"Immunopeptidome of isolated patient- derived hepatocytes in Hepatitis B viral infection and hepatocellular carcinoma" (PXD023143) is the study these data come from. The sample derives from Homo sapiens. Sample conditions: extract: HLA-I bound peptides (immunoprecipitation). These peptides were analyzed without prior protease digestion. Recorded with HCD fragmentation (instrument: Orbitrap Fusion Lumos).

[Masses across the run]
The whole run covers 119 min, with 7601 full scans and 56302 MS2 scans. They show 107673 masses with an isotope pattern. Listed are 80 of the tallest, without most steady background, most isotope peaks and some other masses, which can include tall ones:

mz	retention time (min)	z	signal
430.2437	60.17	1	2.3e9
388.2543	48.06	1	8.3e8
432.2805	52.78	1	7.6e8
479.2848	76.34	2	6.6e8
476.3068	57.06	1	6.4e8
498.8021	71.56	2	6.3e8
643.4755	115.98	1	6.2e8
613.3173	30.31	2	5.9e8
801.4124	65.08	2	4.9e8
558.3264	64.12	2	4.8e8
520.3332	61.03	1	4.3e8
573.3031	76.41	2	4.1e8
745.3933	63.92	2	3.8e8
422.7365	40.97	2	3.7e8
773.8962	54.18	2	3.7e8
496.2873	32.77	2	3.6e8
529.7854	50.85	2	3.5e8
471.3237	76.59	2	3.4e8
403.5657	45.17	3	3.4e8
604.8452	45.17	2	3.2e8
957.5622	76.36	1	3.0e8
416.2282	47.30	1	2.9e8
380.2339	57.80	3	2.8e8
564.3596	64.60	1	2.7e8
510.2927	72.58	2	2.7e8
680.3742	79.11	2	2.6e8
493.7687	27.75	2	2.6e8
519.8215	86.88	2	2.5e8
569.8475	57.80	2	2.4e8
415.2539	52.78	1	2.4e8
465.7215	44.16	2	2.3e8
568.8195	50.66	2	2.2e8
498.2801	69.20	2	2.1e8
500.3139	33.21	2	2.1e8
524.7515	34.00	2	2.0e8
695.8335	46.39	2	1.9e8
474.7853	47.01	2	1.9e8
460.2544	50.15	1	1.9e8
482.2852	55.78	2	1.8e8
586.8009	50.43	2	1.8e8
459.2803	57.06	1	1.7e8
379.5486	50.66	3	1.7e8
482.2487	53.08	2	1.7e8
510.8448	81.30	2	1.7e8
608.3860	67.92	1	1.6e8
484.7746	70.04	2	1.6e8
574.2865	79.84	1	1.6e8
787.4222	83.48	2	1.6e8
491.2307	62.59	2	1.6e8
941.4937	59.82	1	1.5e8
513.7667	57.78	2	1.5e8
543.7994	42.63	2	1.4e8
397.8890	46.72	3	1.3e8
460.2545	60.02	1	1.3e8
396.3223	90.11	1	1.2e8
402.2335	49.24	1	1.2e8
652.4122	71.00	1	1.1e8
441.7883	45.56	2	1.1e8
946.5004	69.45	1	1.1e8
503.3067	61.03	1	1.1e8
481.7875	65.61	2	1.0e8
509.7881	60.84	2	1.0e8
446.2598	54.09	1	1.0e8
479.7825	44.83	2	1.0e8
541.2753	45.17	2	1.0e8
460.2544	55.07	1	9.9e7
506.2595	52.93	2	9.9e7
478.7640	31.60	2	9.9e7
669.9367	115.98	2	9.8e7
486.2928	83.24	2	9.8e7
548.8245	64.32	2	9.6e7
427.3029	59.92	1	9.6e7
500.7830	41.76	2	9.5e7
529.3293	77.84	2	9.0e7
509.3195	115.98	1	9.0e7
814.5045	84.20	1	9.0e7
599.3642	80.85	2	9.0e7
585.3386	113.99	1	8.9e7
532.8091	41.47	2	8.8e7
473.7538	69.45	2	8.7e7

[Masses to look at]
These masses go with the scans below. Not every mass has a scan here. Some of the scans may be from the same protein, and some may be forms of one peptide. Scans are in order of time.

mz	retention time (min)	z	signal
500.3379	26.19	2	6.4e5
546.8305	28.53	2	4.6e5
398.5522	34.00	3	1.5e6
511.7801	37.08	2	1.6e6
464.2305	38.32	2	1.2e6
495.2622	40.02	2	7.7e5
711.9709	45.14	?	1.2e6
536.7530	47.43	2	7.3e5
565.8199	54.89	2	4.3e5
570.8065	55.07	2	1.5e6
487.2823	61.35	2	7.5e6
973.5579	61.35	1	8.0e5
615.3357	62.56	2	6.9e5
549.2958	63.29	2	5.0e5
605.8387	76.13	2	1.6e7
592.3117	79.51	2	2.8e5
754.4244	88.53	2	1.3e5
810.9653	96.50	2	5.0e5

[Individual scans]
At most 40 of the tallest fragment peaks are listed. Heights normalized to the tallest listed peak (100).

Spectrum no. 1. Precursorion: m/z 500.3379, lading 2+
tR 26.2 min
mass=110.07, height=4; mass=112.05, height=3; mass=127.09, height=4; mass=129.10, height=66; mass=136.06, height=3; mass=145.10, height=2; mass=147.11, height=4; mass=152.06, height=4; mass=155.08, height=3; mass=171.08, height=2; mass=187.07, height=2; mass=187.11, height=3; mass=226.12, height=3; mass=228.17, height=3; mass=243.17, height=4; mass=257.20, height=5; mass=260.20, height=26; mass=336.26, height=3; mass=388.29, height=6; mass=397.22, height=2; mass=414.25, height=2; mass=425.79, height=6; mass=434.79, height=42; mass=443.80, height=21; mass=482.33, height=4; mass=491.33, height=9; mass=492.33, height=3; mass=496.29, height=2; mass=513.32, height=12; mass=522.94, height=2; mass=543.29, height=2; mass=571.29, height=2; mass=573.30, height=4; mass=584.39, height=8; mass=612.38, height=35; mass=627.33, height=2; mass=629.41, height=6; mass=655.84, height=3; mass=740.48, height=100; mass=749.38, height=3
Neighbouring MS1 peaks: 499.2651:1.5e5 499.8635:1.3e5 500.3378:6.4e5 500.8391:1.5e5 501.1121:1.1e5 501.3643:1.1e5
Explained peaks: 260.20 y2, 388.29 y3, 414.25 b4, 513.32 b5, 612.38 b6, 740.48 b7, 434.79 b8 2+, 243.17 y2-NH3, 397.22 b4-NH3, 496.29 b5-NH3, 425.79 b8-H2O 2+, 584.39 a6, 491.33 precursor-H2O 2+, 228.17 internal VK, 257.20 internal KK
Candidates: {"SRAVVVKKI": "98%"}

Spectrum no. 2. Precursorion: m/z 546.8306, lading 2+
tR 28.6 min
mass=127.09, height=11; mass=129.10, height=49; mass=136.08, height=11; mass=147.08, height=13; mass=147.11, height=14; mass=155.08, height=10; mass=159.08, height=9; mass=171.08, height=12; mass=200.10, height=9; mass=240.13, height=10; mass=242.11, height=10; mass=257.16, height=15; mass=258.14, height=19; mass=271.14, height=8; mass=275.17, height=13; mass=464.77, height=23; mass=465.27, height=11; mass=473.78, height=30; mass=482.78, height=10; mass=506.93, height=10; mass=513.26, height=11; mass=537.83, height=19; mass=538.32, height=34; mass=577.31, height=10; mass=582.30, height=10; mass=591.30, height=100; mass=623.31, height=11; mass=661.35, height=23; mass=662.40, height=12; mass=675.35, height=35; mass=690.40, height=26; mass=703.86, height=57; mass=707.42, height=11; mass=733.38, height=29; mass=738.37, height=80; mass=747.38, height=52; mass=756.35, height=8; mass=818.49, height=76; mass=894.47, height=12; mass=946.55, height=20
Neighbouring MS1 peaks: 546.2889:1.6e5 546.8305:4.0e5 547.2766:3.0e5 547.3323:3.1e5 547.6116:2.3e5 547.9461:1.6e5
Explained peaks: 147.11 y1, 275.17 y2, 577.31 b5, 690.40 b6, 818.49 b7, 946.55 b8, 473.78 b8 2+, 129.10 y1-H2O, 257.16 y2-H2O, 258.14 y2-NH3, 464.77 b8-H2O 2+, 465.27 b8-NH3 2+, 662.40 a6, 537.83 precursor-H2O 2+, 538.32 precursor-NH3 2+
Candidates: {"RTAFTLKQK": "80%"}

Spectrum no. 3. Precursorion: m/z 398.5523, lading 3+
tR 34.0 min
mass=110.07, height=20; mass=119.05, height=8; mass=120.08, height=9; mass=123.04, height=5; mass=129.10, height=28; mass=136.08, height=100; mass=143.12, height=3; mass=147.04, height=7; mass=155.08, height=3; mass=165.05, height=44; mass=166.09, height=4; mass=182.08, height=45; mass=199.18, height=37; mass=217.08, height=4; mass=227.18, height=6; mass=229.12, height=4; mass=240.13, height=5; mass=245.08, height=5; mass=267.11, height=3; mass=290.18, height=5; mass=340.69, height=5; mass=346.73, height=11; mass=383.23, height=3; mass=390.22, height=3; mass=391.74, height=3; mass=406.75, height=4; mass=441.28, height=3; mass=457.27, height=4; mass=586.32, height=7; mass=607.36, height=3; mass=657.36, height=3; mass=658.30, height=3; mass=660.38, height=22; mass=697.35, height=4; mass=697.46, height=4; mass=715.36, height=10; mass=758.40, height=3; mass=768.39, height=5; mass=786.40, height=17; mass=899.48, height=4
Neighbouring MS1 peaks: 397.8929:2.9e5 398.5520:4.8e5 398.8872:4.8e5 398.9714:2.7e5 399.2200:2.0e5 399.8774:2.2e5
Explained peaks: 182.08 y1, 227.18 b2, 697.46 b6, 406.75 b7 2+, 199.18 a2, 217.08 internal DE-CO, 245.08 internal DE, 136.08 imm(Y)
Candidates: {"LIKKDVDEAY": "80%"}

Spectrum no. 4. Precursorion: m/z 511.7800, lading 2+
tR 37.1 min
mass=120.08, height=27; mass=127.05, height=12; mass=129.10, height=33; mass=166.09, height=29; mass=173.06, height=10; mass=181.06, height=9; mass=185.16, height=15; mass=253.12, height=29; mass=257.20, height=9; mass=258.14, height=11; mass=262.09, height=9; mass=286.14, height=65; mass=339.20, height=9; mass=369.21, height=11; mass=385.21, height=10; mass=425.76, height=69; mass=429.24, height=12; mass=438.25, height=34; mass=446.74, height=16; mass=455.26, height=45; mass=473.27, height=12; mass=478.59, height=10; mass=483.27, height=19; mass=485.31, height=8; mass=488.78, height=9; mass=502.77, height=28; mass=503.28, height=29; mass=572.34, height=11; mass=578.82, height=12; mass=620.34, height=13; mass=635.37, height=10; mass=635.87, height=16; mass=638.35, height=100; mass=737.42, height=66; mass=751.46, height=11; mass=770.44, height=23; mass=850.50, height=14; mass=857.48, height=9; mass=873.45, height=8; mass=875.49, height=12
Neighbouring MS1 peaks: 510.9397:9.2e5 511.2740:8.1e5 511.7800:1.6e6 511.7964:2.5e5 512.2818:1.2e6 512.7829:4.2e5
Explained peaks: 166.09 y1, 253.12 y2, 638.35 y5, 737.42 y6, 369.21 y6 2+, 850.50 y7, 425.76 y7 2+, 483.27 y8 2+, 173.06 b2, 286.14 b3, 385.21 b4, 770.44 b7, 857.48 b8, 429.24 b8 2+, 620.34 y5-H2O, 258.14 a3, 502.77 precursor-H2O 2+, 257.20 internal KK, 473.27 internal KKES, 485.31 internal VKKE, 120.08 imm(F)
Candidates: {"GDLVKKESF": "99%"}

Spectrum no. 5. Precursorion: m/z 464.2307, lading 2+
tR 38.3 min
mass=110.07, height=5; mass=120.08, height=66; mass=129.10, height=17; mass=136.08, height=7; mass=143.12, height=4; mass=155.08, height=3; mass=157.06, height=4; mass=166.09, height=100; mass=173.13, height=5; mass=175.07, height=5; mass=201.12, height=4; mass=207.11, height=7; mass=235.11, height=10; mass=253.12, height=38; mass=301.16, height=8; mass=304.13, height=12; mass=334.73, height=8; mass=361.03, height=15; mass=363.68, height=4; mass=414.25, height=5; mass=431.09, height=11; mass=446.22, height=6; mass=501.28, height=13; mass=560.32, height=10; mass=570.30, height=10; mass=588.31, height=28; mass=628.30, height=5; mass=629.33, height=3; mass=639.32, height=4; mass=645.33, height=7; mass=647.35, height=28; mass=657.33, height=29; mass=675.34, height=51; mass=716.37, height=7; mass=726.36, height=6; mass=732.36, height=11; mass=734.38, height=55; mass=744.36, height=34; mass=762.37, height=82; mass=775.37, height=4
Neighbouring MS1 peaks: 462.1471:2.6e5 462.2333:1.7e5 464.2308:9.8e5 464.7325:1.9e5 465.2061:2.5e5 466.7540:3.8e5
Explained peaks: 166.09 y1, 253.12 y2, 301.16 b3, 414.25 b4, 501.28 b5, 588.31 b6, 675.34 b7, 762.37 b8, 235.11 y2-H2O, 570.30 b6-H2O, 657.33 b7-H2O, 744.36 b8-H2O, 560.32 a6, 647.35 a7, 734.38 a8, 157.06 internal SS-H2O, 173.13 internal IS-CO, 175.07 internal SS, 201.12 internal IS, 120.08 imm(F)
Candidates: {"GSRISSSSF": "99%"}

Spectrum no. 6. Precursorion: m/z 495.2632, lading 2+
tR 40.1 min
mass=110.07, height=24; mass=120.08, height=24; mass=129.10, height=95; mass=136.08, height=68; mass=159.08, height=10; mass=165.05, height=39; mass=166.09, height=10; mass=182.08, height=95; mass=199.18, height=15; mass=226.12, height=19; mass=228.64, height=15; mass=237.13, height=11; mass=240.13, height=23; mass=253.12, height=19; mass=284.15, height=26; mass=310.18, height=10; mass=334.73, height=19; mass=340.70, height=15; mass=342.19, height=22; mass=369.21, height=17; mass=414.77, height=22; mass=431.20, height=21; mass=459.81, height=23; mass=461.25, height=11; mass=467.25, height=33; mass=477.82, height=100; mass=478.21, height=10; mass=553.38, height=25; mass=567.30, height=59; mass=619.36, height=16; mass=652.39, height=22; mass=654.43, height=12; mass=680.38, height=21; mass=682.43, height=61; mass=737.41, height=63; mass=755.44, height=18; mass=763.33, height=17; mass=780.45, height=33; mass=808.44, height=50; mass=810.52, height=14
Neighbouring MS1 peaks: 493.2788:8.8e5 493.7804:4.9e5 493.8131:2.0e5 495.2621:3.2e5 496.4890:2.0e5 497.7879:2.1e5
Explained peaks: 182.08 y1, 253.12 y2, 342.19 b3, 567.30 b5, 284.15 b5 2+, 680.38 b6, 340.70 b6 2+, 737.41 b7, 369.21 b7 2+, 808.44 b8, 652.39 a6, 780.45 a8, 136.08 imm(Y)
Candidates: {"RANPQLGAY": "99%"}

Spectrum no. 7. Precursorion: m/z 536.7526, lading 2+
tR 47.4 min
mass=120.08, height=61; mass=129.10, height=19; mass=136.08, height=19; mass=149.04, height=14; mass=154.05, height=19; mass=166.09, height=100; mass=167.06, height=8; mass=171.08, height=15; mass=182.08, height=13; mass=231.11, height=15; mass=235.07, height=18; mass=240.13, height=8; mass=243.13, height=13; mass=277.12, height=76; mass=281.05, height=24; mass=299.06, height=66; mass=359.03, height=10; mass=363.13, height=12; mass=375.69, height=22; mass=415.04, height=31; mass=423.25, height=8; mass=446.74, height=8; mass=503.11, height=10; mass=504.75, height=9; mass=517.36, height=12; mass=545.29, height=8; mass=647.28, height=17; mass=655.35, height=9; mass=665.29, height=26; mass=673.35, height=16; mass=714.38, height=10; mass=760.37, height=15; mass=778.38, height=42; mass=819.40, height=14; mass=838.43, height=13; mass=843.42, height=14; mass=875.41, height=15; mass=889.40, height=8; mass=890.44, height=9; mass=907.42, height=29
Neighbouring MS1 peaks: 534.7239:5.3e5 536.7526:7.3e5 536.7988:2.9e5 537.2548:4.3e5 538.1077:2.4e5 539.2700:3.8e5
Explained peaks: 166.09 y1, 838.43 y7, 235.07 b2, 363.13 b3, 665.29 b6, 778.38 b7, 907.42 b8, 277.12 y2-H2O, 171.08 b2-CH4SO, 647.28 b6-H2O, 714.38 b7-CH4SO, 760.37 b7-H2O, 843.42 b8-CH4SO, 889.40 b8-H2O, 504.75 precursor-CH4SO 2+, 243.13 internal LE, 120.08 imm(F)
Candidates: {"SM[+15.9949]QKSSLEF": "99%"}

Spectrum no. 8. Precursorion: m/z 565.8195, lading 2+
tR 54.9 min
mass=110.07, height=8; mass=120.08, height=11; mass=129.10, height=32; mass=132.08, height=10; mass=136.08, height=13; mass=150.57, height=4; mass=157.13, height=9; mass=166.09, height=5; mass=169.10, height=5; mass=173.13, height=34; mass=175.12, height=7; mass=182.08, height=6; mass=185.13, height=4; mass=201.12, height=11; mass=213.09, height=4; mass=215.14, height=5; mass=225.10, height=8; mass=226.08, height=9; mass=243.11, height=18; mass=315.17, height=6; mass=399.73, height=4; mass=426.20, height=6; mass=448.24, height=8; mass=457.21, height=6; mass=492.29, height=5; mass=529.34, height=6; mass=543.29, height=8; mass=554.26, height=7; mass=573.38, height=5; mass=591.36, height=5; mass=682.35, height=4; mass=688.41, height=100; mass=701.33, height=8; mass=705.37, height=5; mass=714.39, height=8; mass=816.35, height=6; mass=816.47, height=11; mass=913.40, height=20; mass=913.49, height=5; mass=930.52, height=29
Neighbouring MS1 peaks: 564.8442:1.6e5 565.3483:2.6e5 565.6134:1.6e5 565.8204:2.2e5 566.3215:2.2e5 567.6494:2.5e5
Explained peaks: 175.12 y1, 492.29 y4, 591.36 y5, 688.41 y6, 816.47 y7, 930.52 y8, 201.12 b2, 315.17 b3, 913.49 y8-NH3, 426.20 b4-NH3, 173.13 a2, 243.11 internal NQ, 120.08 imm(F)
Candidates: {"SINQPVAFVR": "99%"}
Further peaks fit a co-eluting peptide: SHTDIKVPDFSEYR, 3+, precursor 565.28. Ions: 225.10 b2, 554.26 b5, 682.35 b6, 701.33 y5, 816.35 y6, 913.40 y7

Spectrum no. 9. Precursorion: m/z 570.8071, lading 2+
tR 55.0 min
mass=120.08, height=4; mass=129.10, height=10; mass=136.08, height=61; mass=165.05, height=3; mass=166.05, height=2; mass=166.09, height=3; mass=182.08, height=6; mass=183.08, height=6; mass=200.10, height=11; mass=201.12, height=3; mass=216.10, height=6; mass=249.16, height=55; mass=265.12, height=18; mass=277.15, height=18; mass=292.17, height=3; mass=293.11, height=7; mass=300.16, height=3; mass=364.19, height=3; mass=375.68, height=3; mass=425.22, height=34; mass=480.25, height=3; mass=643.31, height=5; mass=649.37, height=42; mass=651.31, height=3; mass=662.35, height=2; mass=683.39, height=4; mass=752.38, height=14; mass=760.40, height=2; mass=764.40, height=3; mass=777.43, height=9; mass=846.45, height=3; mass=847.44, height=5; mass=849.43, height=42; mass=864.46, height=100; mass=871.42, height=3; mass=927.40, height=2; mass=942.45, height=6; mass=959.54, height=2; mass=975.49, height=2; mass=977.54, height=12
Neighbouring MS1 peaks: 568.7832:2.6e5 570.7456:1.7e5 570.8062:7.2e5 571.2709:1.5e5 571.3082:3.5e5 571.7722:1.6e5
Explained peaks: 182.08 y1, 649.37 y5, 777.43 y6, 864.46 y7, 977.54 y8, 277.15 b2, 364.19 b3, 959.54 b8, 265.12 y2-H2O, 760.40 y6-NH3, 846.45 y7-H2O, 847.44 y7-NH3, 249.16 a2, 201.12 internal LS, 216.10 internal SQ, 136.08 imm(Y)
Candidates: {"YLSQPRLTY": "99%"}

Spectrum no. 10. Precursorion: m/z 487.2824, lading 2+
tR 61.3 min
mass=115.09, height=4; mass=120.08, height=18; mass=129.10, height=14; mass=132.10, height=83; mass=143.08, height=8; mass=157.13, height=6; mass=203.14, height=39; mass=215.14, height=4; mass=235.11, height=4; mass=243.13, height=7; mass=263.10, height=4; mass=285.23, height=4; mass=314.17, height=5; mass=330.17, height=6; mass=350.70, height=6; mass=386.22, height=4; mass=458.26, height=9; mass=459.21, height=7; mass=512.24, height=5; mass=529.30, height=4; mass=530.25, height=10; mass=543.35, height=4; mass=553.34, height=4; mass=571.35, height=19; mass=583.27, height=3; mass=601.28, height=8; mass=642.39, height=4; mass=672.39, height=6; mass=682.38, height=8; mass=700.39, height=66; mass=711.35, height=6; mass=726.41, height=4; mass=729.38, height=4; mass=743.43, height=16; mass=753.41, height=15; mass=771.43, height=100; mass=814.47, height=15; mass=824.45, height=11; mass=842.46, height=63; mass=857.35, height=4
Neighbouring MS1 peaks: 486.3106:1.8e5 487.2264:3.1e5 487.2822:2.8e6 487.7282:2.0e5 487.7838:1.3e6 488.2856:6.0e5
Explained peaks: 132.10 y1, 203.14 y2, 458.26 b4, 571.35 b5, 700.39 b6, 350.70 b6 2+, 771.43 b7, 386.22 b7 2+, 842.46 b8, 553.34 b5-H2O, 682.38 b6-H2O, 753.41 b7-H2O, 824.45 b8-H2O, 543.35 a5, 672.39 a6, 743.43 a7, 814.47 a8, 115.09 internal AA-CO, 143.08 internal AA, 215.14 internal EL-CO, 243.13 internal EL, 314.17 internal LEA, 330.17 internal LSE, 459.21 internal SELE
Candidates: {"KLSELEAAL": "99%"}

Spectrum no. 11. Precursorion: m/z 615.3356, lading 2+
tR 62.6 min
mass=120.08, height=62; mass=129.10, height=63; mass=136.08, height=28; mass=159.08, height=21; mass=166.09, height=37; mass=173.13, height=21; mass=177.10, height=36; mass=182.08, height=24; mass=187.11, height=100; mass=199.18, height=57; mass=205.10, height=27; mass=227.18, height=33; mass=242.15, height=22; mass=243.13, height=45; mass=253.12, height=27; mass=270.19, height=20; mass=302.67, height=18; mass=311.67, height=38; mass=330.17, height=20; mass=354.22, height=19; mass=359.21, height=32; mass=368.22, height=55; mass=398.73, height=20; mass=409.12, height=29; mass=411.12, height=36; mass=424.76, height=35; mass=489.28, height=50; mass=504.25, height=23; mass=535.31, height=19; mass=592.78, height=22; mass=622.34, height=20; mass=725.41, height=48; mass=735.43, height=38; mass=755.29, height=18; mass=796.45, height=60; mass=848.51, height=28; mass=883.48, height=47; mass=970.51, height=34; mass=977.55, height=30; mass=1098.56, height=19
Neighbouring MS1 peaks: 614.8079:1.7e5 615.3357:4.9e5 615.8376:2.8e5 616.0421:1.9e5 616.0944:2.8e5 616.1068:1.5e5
Explained peaks: 270.19 b2, 725.41 b6, 796.45 b7, 398.73 b7 2+, 883.48 b8, 970.51 b9, 1098.56 b10, 242.15 y2-H2O, 243.13 y2-NH3, 330.17 y3-NH3, 535.31 b4-H2O
Candidates: {"RIPWTAASSQL": "95%"}

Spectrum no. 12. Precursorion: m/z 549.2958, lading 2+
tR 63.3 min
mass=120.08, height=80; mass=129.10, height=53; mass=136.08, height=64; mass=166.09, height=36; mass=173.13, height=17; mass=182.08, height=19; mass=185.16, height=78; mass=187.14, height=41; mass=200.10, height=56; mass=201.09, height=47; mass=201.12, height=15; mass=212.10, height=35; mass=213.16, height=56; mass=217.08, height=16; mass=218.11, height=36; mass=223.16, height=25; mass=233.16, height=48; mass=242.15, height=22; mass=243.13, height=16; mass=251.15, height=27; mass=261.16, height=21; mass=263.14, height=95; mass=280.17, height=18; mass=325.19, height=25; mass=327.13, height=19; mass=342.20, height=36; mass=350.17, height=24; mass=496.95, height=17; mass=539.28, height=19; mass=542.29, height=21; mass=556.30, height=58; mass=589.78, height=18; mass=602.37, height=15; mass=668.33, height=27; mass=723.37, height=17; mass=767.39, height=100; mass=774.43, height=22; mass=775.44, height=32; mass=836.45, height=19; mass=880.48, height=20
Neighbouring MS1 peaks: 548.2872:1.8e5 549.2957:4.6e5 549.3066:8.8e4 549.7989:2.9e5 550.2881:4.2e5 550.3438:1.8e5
Explained peaks: 218.11 y2, 542.29 y5, 213.16 b2, 342.20 b3, 556.30 b5, 767.39 b7, 880.48 b8, 200.10 y2-H2O, 201.09 y2-NH3, 185.16 a2, 325.19 internal PNI, 327.13 internal DPN
Candidates: {"VLEVDPNIQA": "99%"}

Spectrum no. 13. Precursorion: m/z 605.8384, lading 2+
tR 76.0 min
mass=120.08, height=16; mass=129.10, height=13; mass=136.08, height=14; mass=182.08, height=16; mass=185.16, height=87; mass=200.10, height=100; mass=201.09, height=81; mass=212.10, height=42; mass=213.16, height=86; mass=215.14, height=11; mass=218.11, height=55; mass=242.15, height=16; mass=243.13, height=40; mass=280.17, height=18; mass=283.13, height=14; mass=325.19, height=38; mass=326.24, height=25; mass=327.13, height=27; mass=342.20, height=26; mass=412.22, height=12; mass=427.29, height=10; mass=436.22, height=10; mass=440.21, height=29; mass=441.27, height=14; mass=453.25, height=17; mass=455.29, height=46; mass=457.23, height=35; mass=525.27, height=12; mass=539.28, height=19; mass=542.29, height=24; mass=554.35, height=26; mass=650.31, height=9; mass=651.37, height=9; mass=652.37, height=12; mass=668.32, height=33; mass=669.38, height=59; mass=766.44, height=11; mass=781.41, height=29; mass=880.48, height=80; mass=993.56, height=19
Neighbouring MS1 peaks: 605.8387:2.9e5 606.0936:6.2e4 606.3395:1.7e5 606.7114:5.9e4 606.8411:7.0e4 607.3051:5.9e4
Against scan 12, the neutral mass is about 113.09 Da heavier. Shared peaks include scan 12's y2 and y5. Moved by the same mass: that scan's b2 to 326.24 (b3 here), b3 to 455.29 (b4 here), b5 to 669.38 (b6 here), b7 to 880.48 (b8 here), b8 to 993.56 (b9 here).
Explained peaks: 218.11 y2, 542.29 y5, 213.16 b2, 326.24 b3, 455.29 b4, 554.35 b5, 669.38 b6, 766.44 b7, 880.48 b8, 993.56 b9, 200.10 y2-H2O, 201.09 y2-NH3, 525.27 y5-NH3, 651.37 b6-H2O, 185.16 a2, 427.29 a4, 212.10 internal PN, 215.14 internal LE-CO, 242.15 internal IQ, 243.13 internal LE, 325.19 internal PNI, 327.13 internal DPN, 342.20 internal VLE, 440.21 internal DPNI, 441.27 internal VLEV, 453.25 internal PNIQ, 457.23 internal LEVD
Candidates: {"LVLEVDPNIQA": "99%"}

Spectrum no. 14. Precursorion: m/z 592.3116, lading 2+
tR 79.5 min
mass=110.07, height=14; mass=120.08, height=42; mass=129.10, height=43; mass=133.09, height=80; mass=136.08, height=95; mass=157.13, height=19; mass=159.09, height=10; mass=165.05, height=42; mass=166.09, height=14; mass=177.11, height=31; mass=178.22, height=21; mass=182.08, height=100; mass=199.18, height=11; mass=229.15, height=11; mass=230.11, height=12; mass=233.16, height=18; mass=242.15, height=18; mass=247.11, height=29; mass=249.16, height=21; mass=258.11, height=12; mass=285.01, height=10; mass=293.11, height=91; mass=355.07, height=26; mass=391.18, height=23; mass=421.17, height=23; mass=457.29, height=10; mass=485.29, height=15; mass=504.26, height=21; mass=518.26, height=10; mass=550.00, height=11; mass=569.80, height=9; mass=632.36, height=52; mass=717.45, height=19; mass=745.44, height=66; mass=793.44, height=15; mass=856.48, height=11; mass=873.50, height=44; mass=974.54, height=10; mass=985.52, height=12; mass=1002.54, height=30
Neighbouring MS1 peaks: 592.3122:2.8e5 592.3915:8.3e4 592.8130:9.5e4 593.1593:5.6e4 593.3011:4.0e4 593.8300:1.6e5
Explained peaks: 182.08 y1, 485.29 b4, 632.36 b5, 745.44 b6, 873.50 b7, 1002.54 b8, 293.11 y2-H2O, 421.17 y3-H2O, 856.48 b7-NH3, 985.52 b8-NH3, 457.29 a4, 717.45 a6, 974.54 a8, 230.11 internal QE-CO, 242.15 internal IQ, 258.11 internal QE, 391.18 internal GWF, 504.26 internal LGWF, 518.26 internal FIQE, 120.08 imm(F), 136.08 imm(Y), 159.09 imm(W)
Candidates: {"KLGWFIQEY": "99%"}

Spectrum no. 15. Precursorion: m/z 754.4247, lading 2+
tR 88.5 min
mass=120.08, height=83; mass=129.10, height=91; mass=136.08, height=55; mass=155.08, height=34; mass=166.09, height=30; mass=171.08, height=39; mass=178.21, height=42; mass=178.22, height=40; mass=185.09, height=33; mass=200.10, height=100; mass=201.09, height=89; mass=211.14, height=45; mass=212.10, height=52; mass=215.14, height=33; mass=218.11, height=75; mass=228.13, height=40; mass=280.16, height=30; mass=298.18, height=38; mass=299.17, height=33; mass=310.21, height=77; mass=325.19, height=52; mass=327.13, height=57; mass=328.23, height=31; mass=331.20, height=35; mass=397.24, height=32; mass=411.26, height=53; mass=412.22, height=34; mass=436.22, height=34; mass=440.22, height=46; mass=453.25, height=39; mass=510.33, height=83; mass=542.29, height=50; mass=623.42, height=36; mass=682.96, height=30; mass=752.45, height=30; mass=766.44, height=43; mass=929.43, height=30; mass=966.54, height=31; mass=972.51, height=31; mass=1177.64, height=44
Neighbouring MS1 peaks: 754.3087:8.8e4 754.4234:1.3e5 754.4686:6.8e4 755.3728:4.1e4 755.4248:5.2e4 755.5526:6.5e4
Compared with scan 13, the neutral mass is about 297.17 Da heavier. The peaks in common include that scan's y2 and y5. Moved by the same mass: scan 13's b2 to 510.33 (b5 here), b3 to 623.42 (b6 here), b4 to 752.45 (b7 here), b8 to 1177.64 (b11 here).
Explained peaks: 218.11 y2, 331.20 y3, 542.29 y5, 298.18 b3, 411.26 b4, 510.33 b5, 623.42 b6, 752.45 b7, 1177.64 b11, 200.10 y2-H2O, 201.09 y2-NH3, 280.16 b3-H2O, 310.21 internal PLV, 325.19 internal PNI, 327.13 internal DPN, 397.24 internal SPLV, 440.22 internal DPNI, 453.25 internal PNIQ
Candidates: {"LSPLVLEVDPNIQA": "99%"}

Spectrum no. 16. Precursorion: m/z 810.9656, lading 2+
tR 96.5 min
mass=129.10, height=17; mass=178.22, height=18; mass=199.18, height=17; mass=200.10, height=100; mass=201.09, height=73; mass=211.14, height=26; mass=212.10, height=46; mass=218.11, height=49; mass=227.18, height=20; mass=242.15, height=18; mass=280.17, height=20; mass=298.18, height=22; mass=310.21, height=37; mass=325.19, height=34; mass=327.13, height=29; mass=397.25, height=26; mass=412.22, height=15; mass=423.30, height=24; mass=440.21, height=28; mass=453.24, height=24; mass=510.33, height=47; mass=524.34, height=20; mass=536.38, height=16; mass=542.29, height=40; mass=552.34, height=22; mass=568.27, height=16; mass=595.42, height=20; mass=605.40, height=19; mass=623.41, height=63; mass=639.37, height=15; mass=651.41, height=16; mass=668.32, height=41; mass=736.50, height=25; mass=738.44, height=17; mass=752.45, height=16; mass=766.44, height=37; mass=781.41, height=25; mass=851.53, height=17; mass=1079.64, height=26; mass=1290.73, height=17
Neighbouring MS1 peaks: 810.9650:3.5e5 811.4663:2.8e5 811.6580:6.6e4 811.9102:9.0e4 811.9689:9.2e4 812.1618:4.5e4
Compared with scan 15, this peptide measures about 113.08 Da heavier. Recurring here: scan 15's y2 and y5. Moved by the same mass: that scan's b4 to 524.34 (b5 here), b5 to 623.41 (b6 here), b6 to 736.50 (b7 here), b11 to 1290.73 (b12 here).
Explained peaks: 218.11 y2, 542.29 y5, 227.18 b2, 524.34 b5, 623.41 b6, 736.50 b7, 1079.64 b10, 1290.73 b12, 200.10 y2-H2O, 201.09 y2-NH3, 605.40 b6-H2O, 199.18 a2, 595.42 a6, 280.17 internal LSP-H2O, 298.18 internal LSP, 310.21 internal PLV, 325.19 internal PNI, 327.13 internal DPN, 397.25 internal SPLV, 423.30 internal PLVL, 440.21 internal DPNI, 453.24 internal PNIQ, 552.34 internal PLVLE, 651.41 internal PLVLEV
Candidates: {"LLSPLVLEVDPNIQA": "99%"}

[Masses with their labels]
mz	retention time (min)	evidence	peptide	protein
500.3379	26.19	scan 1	SRAVVVKKI	KRT8 (or a close relative)
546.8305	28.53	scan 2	RTAFTLKQK (uncertain)	-
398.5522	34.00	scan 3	LIKKDVDEAY (uncertain)	KRT8 (or a close relative), if the peptide is right
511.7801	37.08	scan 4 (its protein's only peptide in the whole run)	GDLVKKESF	ARHGAP17 (rests on one peptide)
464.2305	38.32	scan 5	GSRISSSSF	KRT8 (or a close relative)
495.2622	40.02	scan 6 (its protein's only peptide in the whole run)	RANPQLGAY	APOL2 (rests on one peptide)
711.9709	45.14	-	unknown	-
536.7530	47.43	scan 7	SM[+15.9949]QKSSLEF	XAF1
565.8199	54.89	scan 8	SINQPVAFVR	SLIRP
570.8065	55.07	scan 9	YLSQPRLTY	ATP6V1B2
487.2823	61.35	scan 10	KLSELEAAL	KRT8 (or a close relative)
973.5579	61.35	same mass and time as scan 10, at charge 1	KLSELEAAL	KRT8 (or a close relative)
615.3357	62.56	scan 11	RIPWTAASSQL	SLIRP
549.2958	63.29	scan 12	VLEVDPNIQA	KRT8 (or a close relative)
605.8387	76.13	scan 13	LVLEVDPNIQA	KRT8 (or a close relative)
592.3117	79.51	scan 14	KLGWFIQEY	OAS2
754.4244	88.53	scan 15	LSPLVLEVDPNIQA	KRT8 (or a close relative)
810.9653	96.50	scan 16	LLSPLVLEVDPNIQA	KRT8 (or a close relative)

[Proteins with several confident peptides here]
- Scans 1, 5, 10, 12, 13, 15 and 16: 7 peptides of Keratin, type II cytoskeletal 8 (KRT8, P05787). These scans cover residues 30-38, 72-86, 352-360 and 458-466 of its 483 residues. Scan 3 may belong here too.
- Scans 8 and 11: 2 peptides of SRA stem-loop-interacting RNA-binding protein, mitochondrial (SLIRP, Q9GZT3). These scans cover residues 15-35 of its 109 residues.